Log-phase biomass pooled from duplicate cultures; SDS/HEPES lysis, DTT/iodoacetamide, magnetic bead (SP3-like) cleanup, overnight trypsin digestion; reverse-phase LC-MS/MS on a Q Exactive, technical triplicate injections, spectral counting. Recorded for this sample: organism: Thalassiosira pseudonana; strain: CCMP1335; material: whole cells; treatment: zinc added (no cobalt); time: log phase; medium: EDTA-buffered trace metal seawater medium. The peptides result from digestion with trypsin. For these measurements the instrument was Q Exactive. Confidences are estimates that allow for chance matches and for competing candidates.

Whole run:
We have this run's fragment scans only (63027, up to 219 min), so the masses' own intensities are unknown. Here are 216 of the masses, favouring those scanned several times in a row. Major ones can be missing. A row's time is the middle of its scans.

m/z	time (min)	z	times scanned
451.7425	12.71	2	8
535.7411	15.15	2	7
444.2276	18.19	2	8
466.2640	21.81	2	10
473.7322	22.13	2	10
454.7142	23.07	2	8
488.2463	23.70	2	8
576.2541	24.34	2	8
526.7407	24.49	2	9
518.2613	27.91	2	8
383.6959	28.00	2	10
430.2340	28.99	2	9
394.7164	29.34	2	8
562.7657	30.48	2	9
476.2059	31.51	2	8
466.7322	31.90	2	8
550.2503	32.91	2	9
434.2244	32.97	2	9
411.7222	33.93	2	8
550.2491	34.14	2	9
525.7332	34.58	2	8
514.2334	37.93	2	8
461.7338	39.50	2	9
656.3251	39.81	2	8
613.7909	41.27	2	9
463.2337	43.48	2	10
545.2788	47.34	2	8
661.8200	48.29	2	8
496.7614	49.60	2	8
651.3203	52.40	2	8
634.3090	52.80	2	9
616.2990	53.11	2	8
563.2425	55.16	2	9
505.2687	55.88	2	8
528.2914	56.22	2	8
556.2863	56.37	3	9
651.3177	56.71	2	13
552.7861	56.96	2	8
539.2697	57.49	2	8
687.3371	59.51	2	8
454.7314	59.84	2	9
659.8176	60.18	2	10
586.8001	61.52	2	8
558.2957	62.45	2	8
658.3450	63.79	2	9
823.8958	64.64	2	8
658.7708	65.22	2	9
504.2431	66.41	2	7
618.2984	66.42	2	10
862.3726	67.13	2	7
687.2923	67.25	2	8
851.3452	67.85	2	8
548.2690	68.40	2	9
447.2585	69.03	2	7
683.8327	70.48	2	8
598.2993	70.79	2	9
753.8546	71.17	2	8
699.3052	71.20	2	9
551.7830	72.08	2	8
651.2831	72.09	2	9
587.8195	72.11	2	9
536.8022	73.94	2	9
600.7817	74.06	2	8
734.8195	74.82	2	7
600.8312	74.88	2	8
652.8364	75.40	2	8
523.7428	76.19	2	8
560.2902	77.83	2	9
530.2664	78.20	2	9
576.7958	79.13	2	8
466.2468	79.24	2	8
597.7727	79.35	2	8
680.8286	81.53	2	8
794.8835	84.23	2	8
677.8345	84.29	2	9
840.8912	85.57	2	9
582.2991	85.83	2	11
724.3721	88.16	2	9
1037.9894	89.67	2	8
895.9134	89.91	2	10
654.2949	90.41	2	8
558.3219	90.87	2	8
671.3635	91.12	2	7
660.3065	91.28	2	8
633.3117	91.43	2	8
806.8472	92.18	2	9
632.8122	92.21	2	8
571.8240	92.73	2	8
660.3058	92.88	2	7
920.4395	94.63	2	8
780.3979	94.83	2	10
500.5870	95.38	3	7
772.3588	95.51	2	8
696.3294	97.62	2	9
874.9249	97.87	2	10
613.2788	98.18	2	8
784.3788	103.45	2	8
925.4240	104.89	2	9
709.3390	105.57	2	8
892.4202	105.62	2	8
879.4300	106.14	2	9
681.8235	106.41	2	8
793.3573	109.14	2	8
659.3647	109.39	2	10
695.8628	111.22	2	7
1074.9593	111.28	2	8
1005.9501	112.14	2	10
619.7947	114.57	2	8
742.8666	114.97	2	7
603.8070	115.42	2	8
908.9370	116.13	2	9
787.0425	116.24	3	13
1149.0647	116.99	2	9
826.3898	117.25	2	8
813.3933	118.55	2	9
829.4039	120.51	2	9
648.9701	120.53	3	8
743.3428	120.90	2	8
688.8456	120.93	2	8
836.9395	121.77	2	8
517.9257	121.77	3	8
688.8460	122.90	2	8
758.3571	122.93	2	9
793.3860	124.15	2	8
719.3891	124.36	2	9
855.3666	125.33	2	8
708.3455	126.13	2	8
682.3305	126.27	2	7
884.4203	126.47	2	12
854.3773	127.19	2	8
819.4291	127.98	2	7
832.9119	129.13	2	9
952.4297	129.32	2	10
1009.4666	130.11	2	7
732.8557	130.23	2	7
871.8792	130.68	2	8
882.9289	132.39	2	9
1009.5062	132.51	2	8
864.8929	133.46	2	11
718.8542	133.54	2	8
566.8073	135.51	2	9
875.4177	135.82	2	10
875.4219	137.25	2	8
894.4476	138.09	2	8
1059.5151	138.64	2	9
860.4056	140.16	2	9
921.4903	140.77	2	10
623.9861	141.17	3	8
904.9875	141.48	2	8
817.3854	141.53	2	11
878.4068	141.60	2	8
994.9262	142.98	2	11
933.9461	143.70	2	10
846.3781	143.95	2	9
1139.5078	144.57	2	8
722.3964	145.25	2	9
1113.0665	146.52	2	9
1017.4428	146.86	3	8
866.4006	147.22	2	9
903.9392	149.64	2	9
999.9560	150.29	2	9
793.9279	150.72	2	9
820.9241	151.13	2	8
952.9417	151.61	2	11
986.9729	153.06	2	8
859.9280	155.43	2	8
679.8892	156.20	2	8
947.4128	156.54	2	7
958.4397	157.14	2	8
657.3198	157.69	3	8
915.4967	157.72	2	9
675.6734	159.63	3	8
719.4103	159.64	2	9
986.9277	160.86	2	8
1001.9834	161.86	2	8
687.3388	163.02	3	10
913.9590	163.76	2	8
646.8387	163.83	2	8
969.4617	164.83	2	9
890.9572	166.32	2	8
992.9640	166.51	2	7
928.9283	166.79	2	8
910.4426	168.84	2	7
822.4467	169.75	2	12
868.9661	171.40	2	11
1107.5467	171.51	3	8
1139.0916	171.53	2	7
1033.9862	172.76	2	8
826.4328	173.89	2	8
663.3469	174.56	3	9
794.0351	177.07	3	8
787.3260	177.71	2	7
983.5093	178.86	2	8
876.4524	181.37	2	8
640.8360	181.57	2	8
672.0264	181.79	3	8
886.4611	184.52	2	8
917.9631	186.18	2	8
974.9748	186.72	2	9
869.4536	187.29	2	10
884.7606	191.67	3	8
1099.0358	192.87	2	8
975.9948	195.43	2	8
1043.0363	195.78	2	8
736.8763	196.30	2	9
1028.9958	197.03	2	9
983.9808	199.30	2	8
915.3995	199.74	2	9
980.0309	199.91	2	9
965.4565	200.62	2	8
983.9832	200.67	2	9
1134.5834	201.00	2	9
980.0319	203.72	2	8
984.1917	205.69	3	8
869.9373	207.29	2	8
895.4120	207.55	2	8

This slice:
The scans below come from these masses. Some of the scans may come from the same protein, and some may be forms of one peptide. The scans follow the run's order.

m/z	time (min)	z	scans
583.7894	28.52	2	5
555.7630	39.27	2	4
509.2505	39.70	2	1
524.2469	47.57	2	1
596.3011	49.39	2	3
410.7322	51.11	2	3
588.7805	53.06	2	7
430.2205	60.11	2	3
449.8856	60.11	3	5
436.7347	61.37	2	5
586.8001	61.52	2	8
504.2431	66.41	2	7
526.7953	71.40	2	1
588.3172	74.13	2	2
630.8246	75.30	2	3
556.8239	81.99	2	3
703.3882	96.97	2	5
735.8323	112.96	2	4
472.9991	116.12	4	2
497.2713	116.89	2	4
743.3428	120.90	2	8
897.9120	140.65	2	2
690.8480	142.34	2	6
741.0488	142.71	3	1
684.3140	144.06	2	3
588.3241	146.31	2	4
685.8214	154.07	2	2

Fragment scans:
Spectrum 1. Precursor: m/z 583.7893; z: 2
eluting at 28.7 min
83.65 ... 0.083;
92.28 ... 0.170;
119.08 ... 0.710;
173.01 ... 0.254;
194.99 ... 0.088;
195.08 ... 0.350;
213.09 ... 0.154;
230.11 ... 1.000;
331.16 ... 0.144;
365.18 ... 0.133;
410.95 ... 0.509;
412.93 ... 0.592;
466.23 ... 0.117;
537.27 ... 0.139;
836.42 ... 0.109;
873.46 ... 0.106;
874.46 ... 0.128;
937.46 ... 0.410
Peak labels: 213.09 is b2-17; 230.11 is b2; 331.16 is b3; 365.18 is y3; 466.23 is y4; 537.27 is y5; 836.42 is y8; 873.46 is y9-64; 937.46 is y9
Potential peptides:
1) TQTEAVATAM[Oxidation]K, firm, 99%

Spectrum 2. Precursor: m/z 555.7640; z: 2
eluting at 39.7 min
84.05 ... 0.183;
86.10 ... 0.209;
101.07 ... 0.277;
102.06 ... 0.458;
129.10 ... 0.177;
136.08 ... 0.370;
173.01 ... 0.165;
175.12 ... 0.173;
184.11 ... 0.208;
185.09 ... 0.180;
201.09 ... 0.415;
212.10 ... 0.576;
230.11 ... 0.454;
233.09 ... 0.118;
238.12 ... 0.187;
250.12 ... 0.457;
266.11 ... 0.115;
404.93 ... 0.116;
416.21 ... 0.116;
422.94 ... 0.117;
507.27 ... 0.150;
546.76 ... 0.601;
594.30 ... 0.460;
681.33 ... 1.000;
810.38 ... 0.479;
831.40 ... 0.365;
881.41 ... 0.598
Peak labels: 84.05 is E-18 immonium; 101.07 is a1; 102.06 is E immonium; 175.12 is y1; 201.09 is internal AE; 212.10 is b2-18; 230.11 is b2; 507.27 is y4; 546.76 is precursor-18(2+); 594.30 is y5; 681.33 is y6; 810.38 is y7; 881.41 is y8
Potential peptides:
1) QTAESSANFR, firm, 99%

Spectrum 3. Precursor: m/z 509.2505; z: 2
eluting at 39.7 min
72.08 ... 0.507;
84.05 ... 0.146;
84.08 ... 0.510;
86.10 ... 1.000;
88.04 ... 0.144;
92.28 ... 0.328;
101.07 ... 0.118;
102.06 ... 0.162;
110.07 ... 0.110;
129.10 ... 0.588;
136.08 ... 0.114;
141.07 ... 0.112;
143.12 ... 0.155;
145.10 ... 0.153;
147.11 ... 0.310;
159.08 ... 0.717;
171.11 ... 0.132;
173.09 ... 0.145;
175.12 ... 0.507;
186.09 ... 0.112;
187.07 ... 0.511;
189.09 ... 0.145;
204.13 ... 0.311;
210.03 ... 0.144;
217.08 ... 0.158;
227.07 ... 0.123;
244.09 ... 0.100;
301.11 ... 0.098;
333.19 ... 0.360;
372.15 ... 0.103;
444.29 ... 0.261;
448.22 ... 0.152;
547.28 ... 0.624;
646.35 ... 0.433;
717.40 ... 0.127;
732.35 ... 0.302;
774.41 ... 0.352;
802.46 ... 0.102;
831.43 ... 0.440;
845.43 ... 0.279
Peak labels: 72.08 is V immonium; 88.04 is a1; 143.12 is internal AV-28; 159.08 is a2; 171.11 is internal AV; 175.12 is y1; 186.09 is internal AGG; 187.07 is b2; 244.09 is b3; 301.11 is b4; 333.19 is y3; 372.15 is b5; 448.22 is y4; 547.28 is y5; 646.35 is y6; 717.40 is y7; 774.41 is y8; 831.43 is y9
Potential peptides:
1) DAGGAVVDSAR, firm, 99%

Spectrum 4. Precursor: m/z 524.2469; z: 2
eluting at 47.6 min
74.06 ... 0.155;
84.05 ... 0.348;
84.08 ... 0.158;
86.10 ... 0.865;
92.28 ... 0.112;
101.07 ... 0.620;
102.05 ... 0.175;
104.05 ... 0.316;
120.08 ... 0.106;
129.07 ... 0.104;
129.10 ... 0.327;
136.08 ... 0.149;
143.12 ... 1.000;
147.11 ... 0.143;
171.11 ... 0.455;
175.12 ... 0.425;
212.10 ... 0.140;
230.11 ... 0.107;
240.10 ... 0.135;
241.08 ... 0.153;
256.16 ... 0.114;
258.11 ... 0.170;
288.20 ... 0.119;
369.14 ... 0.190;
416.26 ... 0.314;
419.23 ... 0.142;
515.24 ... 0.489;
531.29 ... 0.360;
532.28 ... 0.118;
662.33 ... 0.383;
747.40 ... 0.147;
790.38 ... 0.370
Peak labels: 84.05 is E-18 immonium; 86.10 is L/I immonium; 101.07 is a1; 102.05 is E immonium; 104.05 is M immonium; 175.12 is y1; 230.11 is a2; 240.10 is b2-18; 241.08 is b2-17; 258.11 is b2; 288.20 is y2; 369.14 is b3-17; 416.26 is y3; 515.24 is precursor-18(2+); 531.29 is y4; 662.33 is y5; 790.38 is y6
Potential peptides:
1) QEQMDQIR, firm, 99%

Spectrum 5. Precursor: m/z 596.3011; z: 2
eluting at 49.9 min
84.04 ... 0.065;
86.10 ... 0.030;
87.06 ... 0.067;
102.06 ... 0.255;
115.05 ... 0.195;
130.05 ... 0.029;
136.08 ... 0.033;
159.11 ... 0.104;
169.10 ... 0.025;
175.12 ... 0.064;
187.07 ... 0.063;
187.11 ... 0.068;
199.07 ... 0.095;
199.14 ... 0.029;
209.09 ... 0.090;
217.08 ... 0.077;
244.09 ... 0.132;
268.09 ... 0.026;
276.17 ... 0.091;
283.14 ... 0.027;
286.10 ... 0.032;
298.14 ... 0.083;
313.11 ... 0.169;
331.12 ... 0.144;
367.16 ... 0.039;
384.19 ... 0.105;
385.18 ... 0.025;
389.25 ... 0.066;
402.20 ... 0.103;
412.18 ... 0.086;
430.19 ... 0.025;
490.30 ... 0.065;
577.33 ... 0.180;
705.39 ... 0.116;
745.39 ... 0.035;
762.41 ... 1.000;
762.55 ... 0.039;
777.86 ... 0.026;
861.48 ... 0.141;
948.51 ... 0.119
Peak labels: 84.04 is E-18 immonium; 86.10 is L/I immonium; 87.06 is a2; 102.06 is E immonium; 115.05 is b2; 159.11 is internal SV-28; 169.10 is internal SV-18; 175.12 is y1; 187.07 is internal GE; 187.11 is internal SV; 199.07 is internal ES-18; 217.08 is internal ES; 244.09 is b3; 276.17 is y2; 313.11 is b4-18; 331.12 is b4; 389.25 is y3; 402.20 is a5; 412.18 is b5-18; 430.19 is b5; 490.30 is y4; 577.33 is y5; 705.39 is y6; 745.39 is y7-17; 762.41 is y7; 861.48 is y8; 948.51 is y9
Potential peptides:
1) GGESVGQSTLTR, firm, 99%

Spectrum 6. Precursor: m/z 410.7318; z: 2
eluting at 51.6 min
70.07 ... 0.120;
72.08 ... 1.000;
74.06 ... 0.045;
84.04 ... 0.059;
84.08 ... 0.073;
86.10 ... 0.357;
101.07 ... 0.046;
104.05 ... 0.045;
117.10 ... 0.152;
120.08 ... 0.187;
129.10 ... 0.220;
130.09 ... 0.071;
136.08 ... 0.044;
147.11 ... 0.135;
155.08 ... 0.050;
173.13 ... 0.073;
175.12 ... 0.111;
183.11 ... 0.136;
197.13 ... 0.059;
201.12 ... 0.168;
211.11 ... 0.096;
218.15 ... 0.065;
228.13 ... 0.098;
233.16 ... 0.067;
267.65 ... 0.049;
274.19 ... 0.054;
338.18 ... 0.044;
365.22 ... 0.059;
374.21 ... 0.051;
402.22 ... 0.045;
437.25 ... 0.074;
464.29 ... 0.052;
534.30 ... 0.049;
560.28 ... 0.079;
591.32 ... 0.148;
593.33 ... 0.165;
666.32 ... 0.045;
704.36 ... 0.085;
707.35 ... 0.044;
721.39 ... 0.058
Peak labels: 72.08 is V immonium; 84.04 is E-18 immonium; 84.08 is K-17 immonium; 101.07 is Q immonium; 120.08 is F immonium; 129.10 is y1-18; 130.09 is y1-17; 147.11 is y1; 201.12 is y2-17; 211.11 is b2-17; 218.15 is y2; 228.13 is b2; 365.22 is y3; 464.29 is y4; 593.33 is y5; 704.36 is y6-17; 721.39 is y6
Potential peptides:
1) VQEVFAK, firm, 99%

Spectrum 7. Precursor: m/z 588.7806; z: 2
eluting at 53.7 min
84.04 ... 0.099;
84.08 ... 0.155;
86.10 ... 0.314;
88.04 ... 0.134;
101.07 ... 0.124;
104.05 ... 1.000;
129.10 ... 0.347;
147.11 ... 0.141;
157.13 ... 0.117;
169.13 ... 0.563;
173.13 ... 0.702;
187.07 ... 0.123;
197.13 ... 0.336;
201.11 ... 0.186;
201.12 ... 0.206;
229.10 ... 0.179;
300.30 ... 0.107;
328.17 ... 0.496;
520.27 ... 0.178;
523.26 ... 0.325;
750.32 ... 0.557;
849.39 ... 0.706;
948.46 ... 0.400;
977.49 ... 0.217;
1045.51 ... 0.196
Peak labels: 84.04 is Q-17 immonium; 84.08 is K-17 immonium; 88.04 is D immonium; 101.07 is Q immonium; 104.05 is M immonium; 129.10 is y1-18; 147.11 is y1; 169.13 is internal PV-28; 197.13 is internal PV; 201.11 is a2; 229.10 is b2; 328.17 is b3; 520.27 is y5; 523.26 is y10(2+); 750.32 is y7; 849.39 is y8; 948.46 is y9; 1045.51 is y10
Potential peptides:
1) MPVVDDGTSQK, firm, 99%

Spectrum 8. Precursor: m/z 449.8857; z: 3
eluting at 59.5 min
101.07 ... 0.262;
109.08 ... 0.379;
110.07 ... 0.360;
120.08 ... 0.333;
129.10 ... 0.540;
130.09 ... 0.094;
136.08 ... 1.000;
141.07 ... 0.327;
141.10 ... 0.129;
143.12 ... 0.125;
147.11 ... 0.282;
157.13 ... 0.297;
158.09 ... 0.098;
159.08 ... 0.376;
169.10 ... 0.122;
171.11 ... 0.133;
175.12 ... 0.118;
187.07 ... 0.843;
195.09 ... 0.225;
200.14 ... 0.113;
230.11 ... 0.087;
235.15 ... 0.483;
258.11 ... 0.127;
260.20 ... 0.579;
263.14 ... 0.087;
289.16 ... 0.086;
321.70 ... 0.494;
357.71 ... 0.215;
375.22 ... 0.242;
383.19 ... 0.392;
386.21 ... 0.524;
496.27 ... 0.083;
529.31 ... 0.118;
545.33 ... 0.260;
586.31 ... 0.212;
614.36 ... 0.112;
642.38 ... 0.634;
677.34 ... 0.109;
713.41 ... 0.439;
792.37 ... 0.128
Peak labels: 101.07 is Q immonium; 110.07 is H immonium; 136.08 is Y immonium; 158.09 is y1-17; 175.12 is y1; 235.15 is a2; 263.14 is b2; 289.16 is y3; 386.21 is y4; 677.34 is y6; 792.37 is y7
Potential peptides:
1) VYVGHDYQPGGR, good, 90%

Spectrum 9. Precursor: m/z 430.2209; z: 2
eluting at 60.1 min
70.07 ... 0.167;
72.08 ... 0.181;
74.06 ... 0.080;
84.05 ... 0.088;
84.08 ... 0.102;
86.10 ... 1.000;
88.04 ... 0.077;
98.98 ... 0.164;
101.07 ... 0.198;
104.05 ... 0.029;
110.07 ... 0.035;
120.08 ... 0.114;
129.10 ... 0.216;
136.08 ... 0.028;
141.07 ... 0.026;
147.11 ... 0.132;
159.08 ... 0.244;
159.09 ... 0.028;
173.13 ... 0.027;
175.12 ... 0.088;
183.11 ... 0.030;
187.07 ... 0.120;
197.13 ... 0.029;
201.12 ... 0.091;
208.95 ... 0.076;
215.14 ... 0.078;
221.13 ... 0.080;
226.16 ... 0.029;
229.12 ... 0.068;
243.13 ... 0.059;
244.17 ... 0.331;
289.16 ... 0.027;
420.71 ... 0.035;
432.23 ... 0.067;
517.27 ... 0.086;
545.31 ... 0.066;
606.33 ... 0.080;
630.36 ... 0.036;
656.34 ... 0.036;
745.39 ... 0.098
Peak labels: 70.07 is P immonium; 84.05 is Q-17 immonium; 84.08 is K-17 immonium; 86.10 is L/I immonium; 88.04 is a1; 101.07 is Q immonium; 104.05 is M immonium; 129.10 is y1-18; 147.11 is y1; 159.08 is a2; 187.07 is b2; 226.16 is y2-18; 244.17 is y2; 432.23 is y4; 545.31 is y5; 656.34 is y6-17
Potential peptides:
1) DAQLGMPK, firm, 98%

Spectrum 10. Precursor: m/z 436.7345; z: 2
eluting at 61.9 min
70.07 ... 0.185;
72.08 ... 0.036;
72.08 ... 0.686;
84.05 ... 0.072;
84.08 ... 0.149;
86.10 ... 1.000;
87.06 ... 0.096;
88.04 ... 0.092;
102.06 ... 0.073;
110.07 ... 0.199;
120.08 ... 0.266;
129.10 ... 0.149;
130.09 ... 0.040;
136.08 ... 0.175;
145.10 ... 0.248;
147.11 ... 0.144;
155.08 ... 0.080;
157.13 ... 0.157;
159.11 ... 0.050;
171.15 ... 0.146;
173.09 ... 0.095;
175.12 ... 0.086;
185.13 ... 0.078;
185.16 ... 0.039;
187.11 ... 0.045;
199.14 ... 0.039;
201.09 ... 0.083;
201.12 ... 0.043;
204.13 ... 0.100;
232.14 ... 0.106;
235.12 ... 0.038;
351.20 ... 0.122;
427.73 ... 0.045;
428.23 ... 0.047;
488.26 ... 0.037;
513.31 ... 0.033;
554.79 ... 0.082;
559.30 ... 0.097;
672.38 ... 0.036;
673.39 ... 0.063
Peak labels: 84.05 is E-18 immonium; 84.08 is K-17 immonium; 86.10 is L/I immonium; 102.06 is a1; 110.07 is H immonium; 120.08 is F immonium; 129.10 is y1-18; 130.09 is y1-17; 147.11 is y1; 157.13 is internal AL-28; 173.09 is a2; 185.13 is internal AL; 187.11 is y2-17; 201.09 is b2; 204.13 is y2; 351.20 is y3; 427.73 is precursor-18(2+); 428.23 is precursor-18(2+) isotope; 488.26 is y4; 559.30 is y5; 672.38 is y6
Potential peptides:
1) EALAHFGK, firm, 99%

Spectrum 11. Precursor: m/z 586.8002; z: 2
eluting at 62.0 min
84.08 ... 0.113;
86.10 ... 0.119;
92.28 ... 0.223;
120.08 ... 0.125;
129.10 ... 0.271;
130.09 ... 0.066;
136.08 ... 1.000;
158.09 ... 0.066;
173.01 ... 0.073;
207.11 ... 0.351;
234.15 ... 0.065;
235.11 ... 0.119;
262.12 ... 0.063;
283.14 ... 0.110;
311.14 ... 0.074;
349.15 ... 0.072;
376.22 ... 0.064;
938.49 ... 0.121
Peak labels: 84.08 is K-17 immonium; 86.10 is L/I immonium; 129.10 is y1-18; 130.09 is y1-17; 136.08 is Y immonium; 207.11 is a2; 234.15 is y2; 235.11 is b2; 349.15 is b3; 376.22 is y4; 938.49 is y9
Potential peptides:
1) YANATYIAASK, good, 90%

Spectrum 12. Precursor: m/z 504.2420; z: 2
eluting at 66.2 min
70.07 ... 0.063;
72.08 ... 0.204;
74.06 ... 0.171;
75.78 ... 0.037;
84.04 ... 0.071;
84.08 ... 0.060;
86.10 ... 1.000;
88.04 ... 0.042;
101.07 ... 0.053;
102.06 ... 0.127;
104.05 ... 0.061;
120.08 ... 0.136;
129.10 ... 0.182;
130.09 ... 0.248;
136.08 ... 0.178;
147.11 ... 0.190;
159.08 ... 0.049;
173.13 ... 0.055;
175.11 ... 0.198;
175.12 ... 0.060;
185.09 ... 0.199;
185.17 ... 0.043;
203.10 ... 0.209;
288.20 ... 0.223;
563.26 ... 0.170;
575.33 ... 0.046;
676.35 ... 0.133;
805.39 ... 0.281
Peak labels: nothing assigned
Potential peptides: no reliable match

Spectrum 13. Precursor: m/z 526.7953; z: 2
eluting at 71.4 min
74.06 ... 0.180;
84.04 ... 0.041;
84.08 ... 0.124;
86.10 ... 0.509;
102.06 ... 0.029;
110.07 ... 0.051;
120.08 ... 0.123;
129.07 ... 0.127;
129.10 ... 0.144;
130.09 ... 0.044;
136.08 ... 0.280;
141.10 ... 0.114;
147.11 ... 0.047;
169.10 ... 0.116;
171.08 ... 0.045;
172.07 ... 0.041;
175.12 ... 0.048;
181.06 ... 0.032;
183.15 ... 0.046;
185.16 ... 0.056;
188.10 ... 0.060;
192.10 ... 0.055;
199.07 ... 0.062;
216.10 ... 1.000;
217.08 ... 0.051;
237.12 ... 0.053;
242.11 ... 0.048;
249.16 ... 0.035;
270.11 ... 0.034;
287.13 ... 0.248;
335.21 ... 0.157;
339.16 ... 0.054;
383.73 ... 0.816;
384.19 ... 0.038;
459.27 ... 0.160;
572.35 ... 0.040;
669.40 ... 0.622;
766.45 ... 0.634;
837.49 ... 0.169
Peak labels: 74.06 is a1; 86.10 is L/I immonium; 141.10 is internal AP-28; 169.10 is internal AP; 175.12 is y1; 188.10 is a2; 199.07 is b2-17; 216.10 is b2; 270.11 is b3-17; 287.13 is b3; 335.21 is y6(2+); 383.73 is y7(2+); 384.19 is b4; 459.27 is y4; 572.35 is y5; 669.40 is y6; 766.45 is y7; 837.49 is y8
Potential peptides:
1) TNAPPIGLNR, firm, 99%

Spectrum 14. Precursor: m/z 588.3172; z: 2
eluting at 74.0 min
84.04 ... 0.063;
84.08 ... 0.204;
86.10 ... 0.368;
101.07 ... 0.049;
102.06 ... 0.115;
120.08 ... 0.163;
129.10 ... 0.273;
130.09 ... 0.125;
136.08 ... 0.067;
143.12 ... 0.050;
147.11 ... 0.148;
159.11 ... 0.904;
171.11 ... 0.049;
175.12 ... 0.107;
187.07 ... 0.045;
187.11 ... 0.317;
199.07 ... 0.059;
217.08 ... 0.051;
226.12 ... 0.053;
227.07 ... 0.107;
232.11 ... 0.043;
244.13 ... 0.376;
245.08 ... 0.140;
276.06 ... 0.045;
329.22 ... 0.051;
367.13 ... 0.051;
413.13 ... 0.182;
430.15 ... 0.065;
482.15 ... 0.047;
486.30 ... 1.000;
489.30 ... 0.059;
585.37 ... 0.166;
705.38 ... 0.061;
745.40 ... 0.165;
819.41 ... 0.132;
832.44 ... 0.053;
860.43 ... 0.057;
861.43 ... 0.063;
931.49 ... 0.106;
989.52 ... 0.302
Peak labels: 84.04 is Q-17 immonium; 84.08 is K-17 immonium; 86.10 is L/I immonium; 101.07 is Q immonium; 129.10 is y1-18; 130.09 is y1-17; 143.12 is internal GL-28; 147.11 is y1; 159.11 is a2; 171.11 is internal GL; 187.11 is b2; 199.07 is internal TD-18; 217.08 is internal TD; 226.12 is b3-18; 244.13 is b3; 489.30 is y4; 705.38 is y6; 819.41 is y7; 989.52 is y9
Potential peptides:
1) SVGLNTDTLQK, firm, 99%
Another precursor seems to contribute: EDADC[Carbamidomethyl]VPTLR (2+, m/z 588.27): 175.12 is y1; 245.08 is b2; 486.30 is y4; 585.37 is y5; 745.40 is y6; 860.43 is y7

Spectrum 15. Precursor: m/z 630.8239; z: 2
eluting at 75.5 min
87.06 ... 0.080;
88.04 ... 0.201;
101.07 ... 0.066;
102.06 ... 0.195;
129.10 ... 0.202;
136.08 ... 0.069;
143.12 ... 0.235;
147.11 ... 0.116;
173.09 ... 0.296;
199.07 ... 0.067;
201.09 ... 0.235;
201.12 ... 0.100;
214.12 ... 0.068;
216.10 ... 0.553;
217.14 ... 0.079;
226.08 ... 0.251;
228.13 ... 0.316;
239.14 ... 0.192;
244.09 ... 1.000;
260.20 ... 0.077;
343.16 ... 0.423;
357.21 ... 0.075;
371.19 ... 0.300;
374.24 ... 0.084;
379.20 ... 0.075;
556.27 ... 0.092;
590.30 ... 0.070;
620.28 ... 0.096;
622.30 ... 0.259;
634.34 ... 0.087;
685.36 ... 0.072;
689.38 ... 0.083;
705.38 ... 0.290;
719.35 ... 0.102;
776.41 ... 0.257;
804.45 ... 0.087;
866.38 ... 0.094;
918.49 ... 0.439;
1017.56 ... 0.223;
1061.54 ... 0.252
Peak labels: 87.06 is a1; 102.06 is E immonium; 129.10 is y1-18; 147.11 is y1; 201.12 is y2-17; 214.12 is internal VN; 216.10 is a2; 226.08 is b2-18; 244.09 is b2; 343.16 is b3; 556.27 is b5; 634.34 is y6; 705.38 is y7; 804.45 is y8; 918.49 is y9; 1017.56 is y10
Potential peptides:
1) NEVNVASSELAK, firm, 99%

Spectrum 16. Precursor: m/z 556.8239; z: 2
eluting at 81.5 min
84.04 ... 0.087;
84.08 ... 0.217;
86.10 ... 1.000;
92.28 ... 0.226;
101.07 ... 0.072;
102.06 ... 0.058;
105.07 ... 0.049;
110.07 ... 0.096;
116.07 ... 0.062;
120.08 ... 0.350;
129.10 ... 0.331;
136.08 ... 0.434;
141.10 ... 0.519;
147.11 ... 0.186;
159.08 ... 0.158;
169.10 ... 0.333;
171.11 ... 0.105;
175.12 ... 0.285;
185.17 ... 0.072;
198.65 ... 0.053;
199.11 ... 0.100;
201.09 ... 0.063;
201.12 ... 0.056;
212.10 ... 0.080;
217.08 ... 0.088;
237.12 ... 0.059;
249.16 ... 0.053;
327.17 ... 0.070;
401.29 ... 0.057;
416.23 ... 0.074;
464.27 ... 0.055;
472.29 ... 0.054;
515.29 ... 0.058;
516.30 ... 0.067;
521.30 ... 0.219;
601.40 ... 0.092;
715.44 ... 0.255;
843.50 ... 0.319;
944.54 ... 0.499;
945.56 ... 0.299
Peak labels: 86.10 is L/I immonium; 141.10 is a2; 159.08 is internal TG; 169.10 is b2; 171.11 is internal PT-28; 175.12 is y1; 199.11 is internal PT; 201.12 is internal TV; 327.17 is b4; 401.29 is y3; 464.27 is y9-17(2+); 521.30 is y10(2+); 601.40 is y5; 715.44 is y6; 843.50 is y8; 944.54 is y9
Potential peptides:
1) APTGANTVLLR, firm, 99%

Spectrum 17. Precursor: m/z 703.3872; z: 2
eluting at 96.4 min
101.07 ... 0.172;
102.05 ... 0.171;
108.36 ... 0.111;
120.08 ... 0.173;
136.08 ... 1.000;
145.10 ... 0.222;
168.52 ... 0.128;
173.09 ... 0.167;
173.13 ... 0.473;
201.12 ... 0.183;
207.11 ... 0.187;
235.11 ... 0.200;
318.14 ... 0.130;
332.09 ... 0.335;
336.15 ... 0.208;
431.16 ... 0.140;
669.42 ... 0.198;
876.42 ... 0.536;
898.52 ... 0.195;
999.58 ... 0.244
Peak labels: 101.07 is Q immonium; 136.08 is Y immonium; 145.10 is a2; 173.09 is b2; 207.11 is internal AY-28; 235.11 is internal AY; 318.14 is b3-18; 336.15 is b3; 669.42 is y6; 898.52 is y9; 999.58 is y10
Potential peptides:
1) TAYATASAPIAQLK, good, 90%

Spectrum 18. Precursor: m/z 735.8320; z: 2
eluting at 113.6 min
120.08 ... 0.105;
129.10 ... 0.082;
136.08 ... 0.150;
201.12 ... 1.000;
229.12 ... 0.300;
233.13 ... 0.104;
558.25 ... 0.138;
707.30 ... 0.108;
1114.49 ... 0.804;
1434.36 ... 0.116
Peak labels: 120.08 is F immonium; 129.10 is y1-18; 136.08 is Y immonium; 201.12 is a2; 229.12 is b2; 707.30 is y6; 1114.49 is y9
Potential peptides:
1) DLQPYFDEC[Carbamidomethyl]GVK, good, 90%

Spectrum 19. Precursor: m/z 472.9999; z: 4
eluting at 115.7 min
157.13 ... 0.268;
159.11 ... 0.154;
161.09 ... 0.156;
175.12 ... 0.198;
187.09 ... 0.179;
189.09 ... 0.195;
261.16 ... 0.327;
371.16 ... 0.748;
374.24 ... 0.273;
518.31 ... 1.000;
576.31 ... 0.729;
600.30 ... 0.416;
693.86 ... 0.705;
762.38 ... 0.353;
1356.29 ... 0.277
Peak labels: 161.09 is a2; 175.12 is y1; 189.09 is b2; 518.31 is y4; 576.31 is y10(2+); 600.30 is b6
Potential peptides:
1) TSVTNPHAYDGVKPFVR picked at isotope +1, good, 90%

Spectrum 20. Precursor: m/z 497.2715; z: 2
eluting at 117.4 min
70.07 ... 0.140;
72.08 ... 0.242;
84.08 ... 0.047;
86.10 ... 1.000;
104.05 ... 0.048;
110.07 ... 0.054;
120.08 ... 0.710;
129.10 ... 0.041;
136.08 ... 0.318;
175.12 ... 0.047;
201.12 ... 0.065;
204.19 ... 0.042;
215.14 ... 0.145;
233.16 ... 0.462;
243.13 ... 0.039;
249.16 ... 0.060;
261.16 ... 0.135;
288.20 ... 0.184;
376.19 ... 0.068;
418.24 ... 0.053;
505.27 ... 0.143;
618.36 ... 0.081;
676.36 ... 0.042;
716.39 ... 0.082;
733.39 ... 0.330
Peak labels: 72.08 is V immonium; 86.10 is L/I immonium; 120.08 is F immonium; 175.12 is y1; 201.12 is internal LS; 233.16 is a2; 261.16 is b2; 376.19 is b3; 418.24 is y4; 505.27 is y5; 618.36 is y6; 733.39 is y7
Potential peptides:
1) FLDLSVGSR, firm, 99%

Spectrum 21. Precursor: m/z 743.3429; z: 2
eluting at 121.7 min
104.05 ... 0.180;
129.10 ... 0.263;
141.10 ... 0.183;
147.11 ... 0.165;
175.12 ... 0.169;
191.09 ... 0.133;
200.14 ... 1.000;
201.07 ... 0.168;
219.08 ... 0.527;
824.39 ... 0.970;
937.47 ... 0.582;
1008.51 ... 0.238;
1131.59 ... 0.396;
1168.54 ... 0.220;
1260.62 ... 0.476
Peak labels: 104.05 is M immonium; 175.12 is y1; 191.09 is a2; 201.07 is b2-18; 219.08 is b2; 824.39 is y7; 937.47 is y8; 1008.51 is y9; 1168.54 is y10
Potential peptides:
1) MSVC[Carbamidomethyl]AISFTENAR, firm, 99%

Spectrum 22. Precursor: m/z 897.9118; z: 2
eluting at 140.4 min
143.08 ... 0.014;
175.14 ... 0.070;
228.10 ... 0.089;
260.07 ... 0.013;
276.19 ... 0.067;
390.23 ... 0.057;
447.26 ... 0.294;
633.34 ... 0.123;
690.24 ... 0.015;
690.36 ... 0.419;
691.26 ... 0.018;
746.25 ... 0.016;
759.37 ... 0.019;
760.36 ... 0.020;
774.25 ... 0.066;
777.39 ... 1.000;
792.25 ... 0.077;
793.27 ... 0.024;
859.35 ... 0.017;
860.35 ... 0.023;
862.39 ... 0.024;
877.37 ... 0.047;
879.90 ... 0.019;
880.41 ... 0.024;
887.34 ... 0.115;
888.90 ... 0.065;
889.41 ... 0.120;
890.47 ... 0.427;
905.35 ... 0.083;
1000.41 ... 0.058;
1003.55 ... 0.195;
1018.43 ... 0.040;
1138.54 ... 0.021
Peak labels: nothing assigned
Potential peptides: unidentified

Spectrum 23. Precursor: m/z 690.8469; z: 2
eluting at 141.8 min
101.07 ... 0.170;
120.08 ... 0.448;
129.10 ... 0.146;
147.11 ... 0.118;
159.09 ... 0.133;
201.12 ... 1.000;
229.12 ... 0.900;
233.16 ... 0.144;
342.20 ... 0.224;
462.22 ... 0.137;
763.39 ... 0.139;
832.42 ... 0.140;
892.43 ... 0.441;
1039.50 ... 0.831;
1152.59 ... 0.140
Peak labels: 120.08 is F immonium; 129.10 is y1-18; 147.11 is y1; 201.12 is a2; 229.12 is b2; 342.20 is b3; 462.22 is y4; 763.39 is y7; 892.43 is y8; 1039.50 is y9
Potential peptides:
1) DLLFESTIGEEK, firm, 99%

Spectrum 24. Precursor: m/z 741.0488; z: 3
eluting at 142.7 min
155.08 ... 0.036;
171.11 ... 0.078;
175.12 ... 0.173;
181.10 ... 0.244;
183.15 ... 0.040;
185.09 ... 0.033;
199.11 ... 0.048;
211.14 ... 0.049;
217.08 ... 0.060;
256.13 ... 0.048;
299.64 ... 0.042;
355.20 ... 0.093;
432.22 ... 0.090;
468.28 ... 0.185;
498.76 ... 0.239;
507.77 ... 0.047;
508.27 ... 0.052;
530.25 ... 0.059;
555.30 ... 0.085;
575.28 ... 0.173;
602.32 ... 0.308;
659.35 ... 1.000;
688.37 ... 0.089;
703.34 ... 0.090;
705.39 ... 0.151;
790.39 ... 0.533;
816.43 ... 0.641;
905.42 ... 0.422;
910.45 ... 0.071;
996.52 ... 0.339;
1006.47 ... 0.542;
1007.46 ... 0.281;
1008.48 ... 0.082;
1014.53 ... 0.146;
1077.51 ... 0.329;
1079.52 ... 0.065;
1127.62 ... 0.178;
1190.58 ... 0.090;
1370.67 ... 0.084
Peak labels: nothing assigned
Potential peptides: no reliable match

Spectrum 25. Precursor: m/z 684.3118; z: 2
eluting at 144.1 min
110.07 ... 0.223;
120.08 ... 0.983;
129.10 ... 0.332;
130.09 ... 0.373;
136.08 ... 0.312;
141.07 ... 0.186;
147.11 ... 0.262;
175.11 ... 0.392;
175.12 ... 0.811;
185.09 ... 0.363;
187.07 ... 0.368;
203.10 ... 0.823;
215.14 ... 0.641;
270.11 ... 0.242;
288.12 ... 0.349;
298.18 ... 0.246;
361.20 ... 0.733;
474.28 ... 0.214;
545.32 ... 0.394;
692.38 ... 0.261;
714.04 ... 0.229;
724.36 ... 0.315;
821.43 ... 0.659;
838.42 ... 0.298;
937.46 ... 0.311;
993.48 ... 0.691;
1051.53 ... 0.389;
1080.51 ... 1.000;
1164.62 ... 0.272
Peak labels: 120.08 is F immonium; 175.12 is y1; 187.07 is b2; 270.11 is b3-18; 288.12 is b3; 361.20 is y2; 474.28 is y3; 545.32 is y4; 692.38 is y5; 821.43 is y6; 993.48 is y8; 1080.51 is y9
Potential peptides:
1) ADTSGDEFALWR, firm, 99%

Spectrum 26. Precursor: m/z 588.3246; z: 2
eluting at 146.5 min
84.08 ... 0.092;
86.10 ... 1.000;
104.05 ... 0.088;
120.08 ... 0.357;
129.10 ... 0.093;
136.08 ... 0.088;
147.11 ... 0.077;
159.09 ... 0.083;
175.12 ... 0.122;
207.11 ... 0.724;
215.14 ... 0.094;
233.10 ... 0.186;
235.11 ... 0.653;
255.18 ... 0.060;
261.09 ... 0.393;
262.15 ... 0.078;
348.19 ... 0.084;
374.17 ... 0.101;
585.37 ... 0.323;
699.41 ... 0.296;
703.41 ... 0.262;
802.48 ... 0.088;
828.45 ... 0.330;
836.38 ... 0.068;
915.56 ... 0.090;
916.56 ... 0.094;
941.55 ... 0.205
Peak labels: 86.10 is L/I immonium; 120.08 is F immonium; 175.12 is y1; 207.11 is a2; 235.11 is b2; 262.15 is y2; 348.19 is b3; 585.37 is y5; 699.41 is y6; 828.45 is y7; 941.55 is y8
Potential peptides:
1) SFLENPLISR, firm, 99%

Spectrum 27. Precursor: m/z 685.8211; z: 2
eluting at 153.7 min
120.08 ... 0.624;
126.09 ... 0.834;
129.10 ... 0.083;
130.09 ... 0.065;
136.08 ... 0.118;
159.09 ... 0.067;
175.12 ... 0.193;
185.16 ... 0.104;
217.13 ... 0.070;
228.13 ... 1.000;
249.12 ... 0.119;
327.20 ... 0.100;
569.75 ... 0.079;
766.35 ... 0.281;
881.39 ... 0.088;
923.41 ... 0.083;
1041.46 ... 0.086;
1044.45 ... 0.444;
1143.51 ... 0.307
Peak labels: 120.08 is F immonium; 136.08 is Y immonium; 159.09 is W immonium; 175.12 is y1; 228.13 is b2; 327.20 is b3; 766.35 is y5; 881.39 is y6; 1044.45 is y7; 1143.51 is y8
Potential peptides:
1) [Acetyl]-GKVYDWFEER, good, 95%

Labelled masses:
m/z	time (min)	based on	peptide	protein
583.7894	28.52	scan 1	TQTEAVATAM[Oxidation]K	Synthase of ATP synthase (B8C8L2)
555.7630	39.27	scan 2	QTAESSANFR	Synthase of ATP synthase (B8C8L2)
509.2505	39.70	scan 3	DAGGAVVDSAR	RPN1
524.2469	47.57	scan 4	QEQMDQIR	inositol-3-phosphate synthase (B8CA22)
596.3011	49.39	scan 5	GGESVGQSTLTR	petB
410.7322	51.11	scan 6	VQEVFAK	Metallo-beta-lactamase domain-containing protein (B8CFH4)
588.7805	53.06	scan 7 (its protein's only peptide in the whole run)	MPVVDDGTSQK	ATP-dependent Clp protease proteolytic subunit (B8CGM1) (rests on one peptide)
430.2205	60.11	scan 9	DAQLGMPK	Metallo-beta-lactamase domain-containing protein (B8CFH4)
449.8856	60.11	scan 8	VYVGHDYQPGGR	Metallo-beta-lactamase domain-containing protein (B8CFH4)
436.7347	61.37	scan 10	EALAHFGK	RL18
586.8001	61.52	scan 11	YANATYIAASK	Synthase of ATP synthase (B8C8L2)
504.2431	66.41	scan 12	not assigned	-
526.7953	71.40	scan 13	TNAPPIGLNR	RL18
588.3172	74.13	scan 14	SVGLNTDTLQK	Uncharacterized protein (B8CFH0)
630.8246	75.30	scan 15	NEVNVASSELAK	Uncharacterized protein (B8CFH0)
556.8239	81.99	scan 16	APTGANTVLLR	RL18
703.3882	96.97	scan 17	TAYATASAPIAQLK	Uncharacterized protein (B8CFH0)
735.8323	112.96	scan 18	DLQPYFDEC[Carbamidomethyl]GVK	GAPD2
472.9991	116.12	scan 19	TSVTNPHAYDGVKPFVR picked at isotope +1	RL18
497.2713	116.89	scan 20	FLDLSVGSR	Synthase of ATP synthase (B8C8L2)
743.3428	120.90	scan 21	MSVC[Carbamidomethyl]AISFTENAR	RL18
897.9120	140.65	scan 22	not assigned	-
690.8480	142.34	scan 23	DLLFESTIGEEK	Metallo-beta-lactamase domain-containing protein (B8CFH4)
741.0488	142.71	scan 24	not assigned	-
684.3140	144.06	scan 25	ADTSGDEFALWR	Metallo-beta-lactamase domain-containing protein (B8CFH4)
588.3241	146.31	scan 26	SFLENPLISR	Synthase of ATP synthase (B8C8L2)
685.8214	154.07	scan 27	[Acetyl]-GKVYDWFEER	petB

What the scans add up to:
- Scans 1, 2, 11, 20 and 26: 5 peptides of Synthase of ATP synthase (THAPSDRAFT_29359, B8C8L2, Thalassiosira pseudonana). These scans cover residues 40-50, 66-85, 151-161 and 192-200 of its 209 residues.
- Scans 5 and 27: 2 peptides of Cytochrome b6 (petB, A0T0T6, Thalassiosira pseudonana). These scans cover residues 2-11 and 171-182 of its 215 residues.
- Scans 6, 8, 9, 23 and 25: 5 peptides of Metallo-beta-lactamase domain-containing protein (THAPSDRAFT_30659, B8CFH4, Thalassiosira pseudonana). These scans cover residues 100-106, 203-226, 234-245 and 249-256 of its 293 residues.
- Scans 10, 13, 16, 19 and 21: 5 peptides of RL18, ribosomal protein 18, 60S large ribosomal subunit (RL18, B5YMU6, Thalassiosira pseudonana). These scans cover residues 59-68, 99-111, 131-141, 147-154 and 156-172 of its 192 residues.
- Scans 14, 15 and 17: 3 peptides of Uncharacterized protein (THAPSDRAFT_11760, B8CFH0, Thalassiosira pseudonana). These scans cover residues 120-145 and 367-377 of its 410 residues.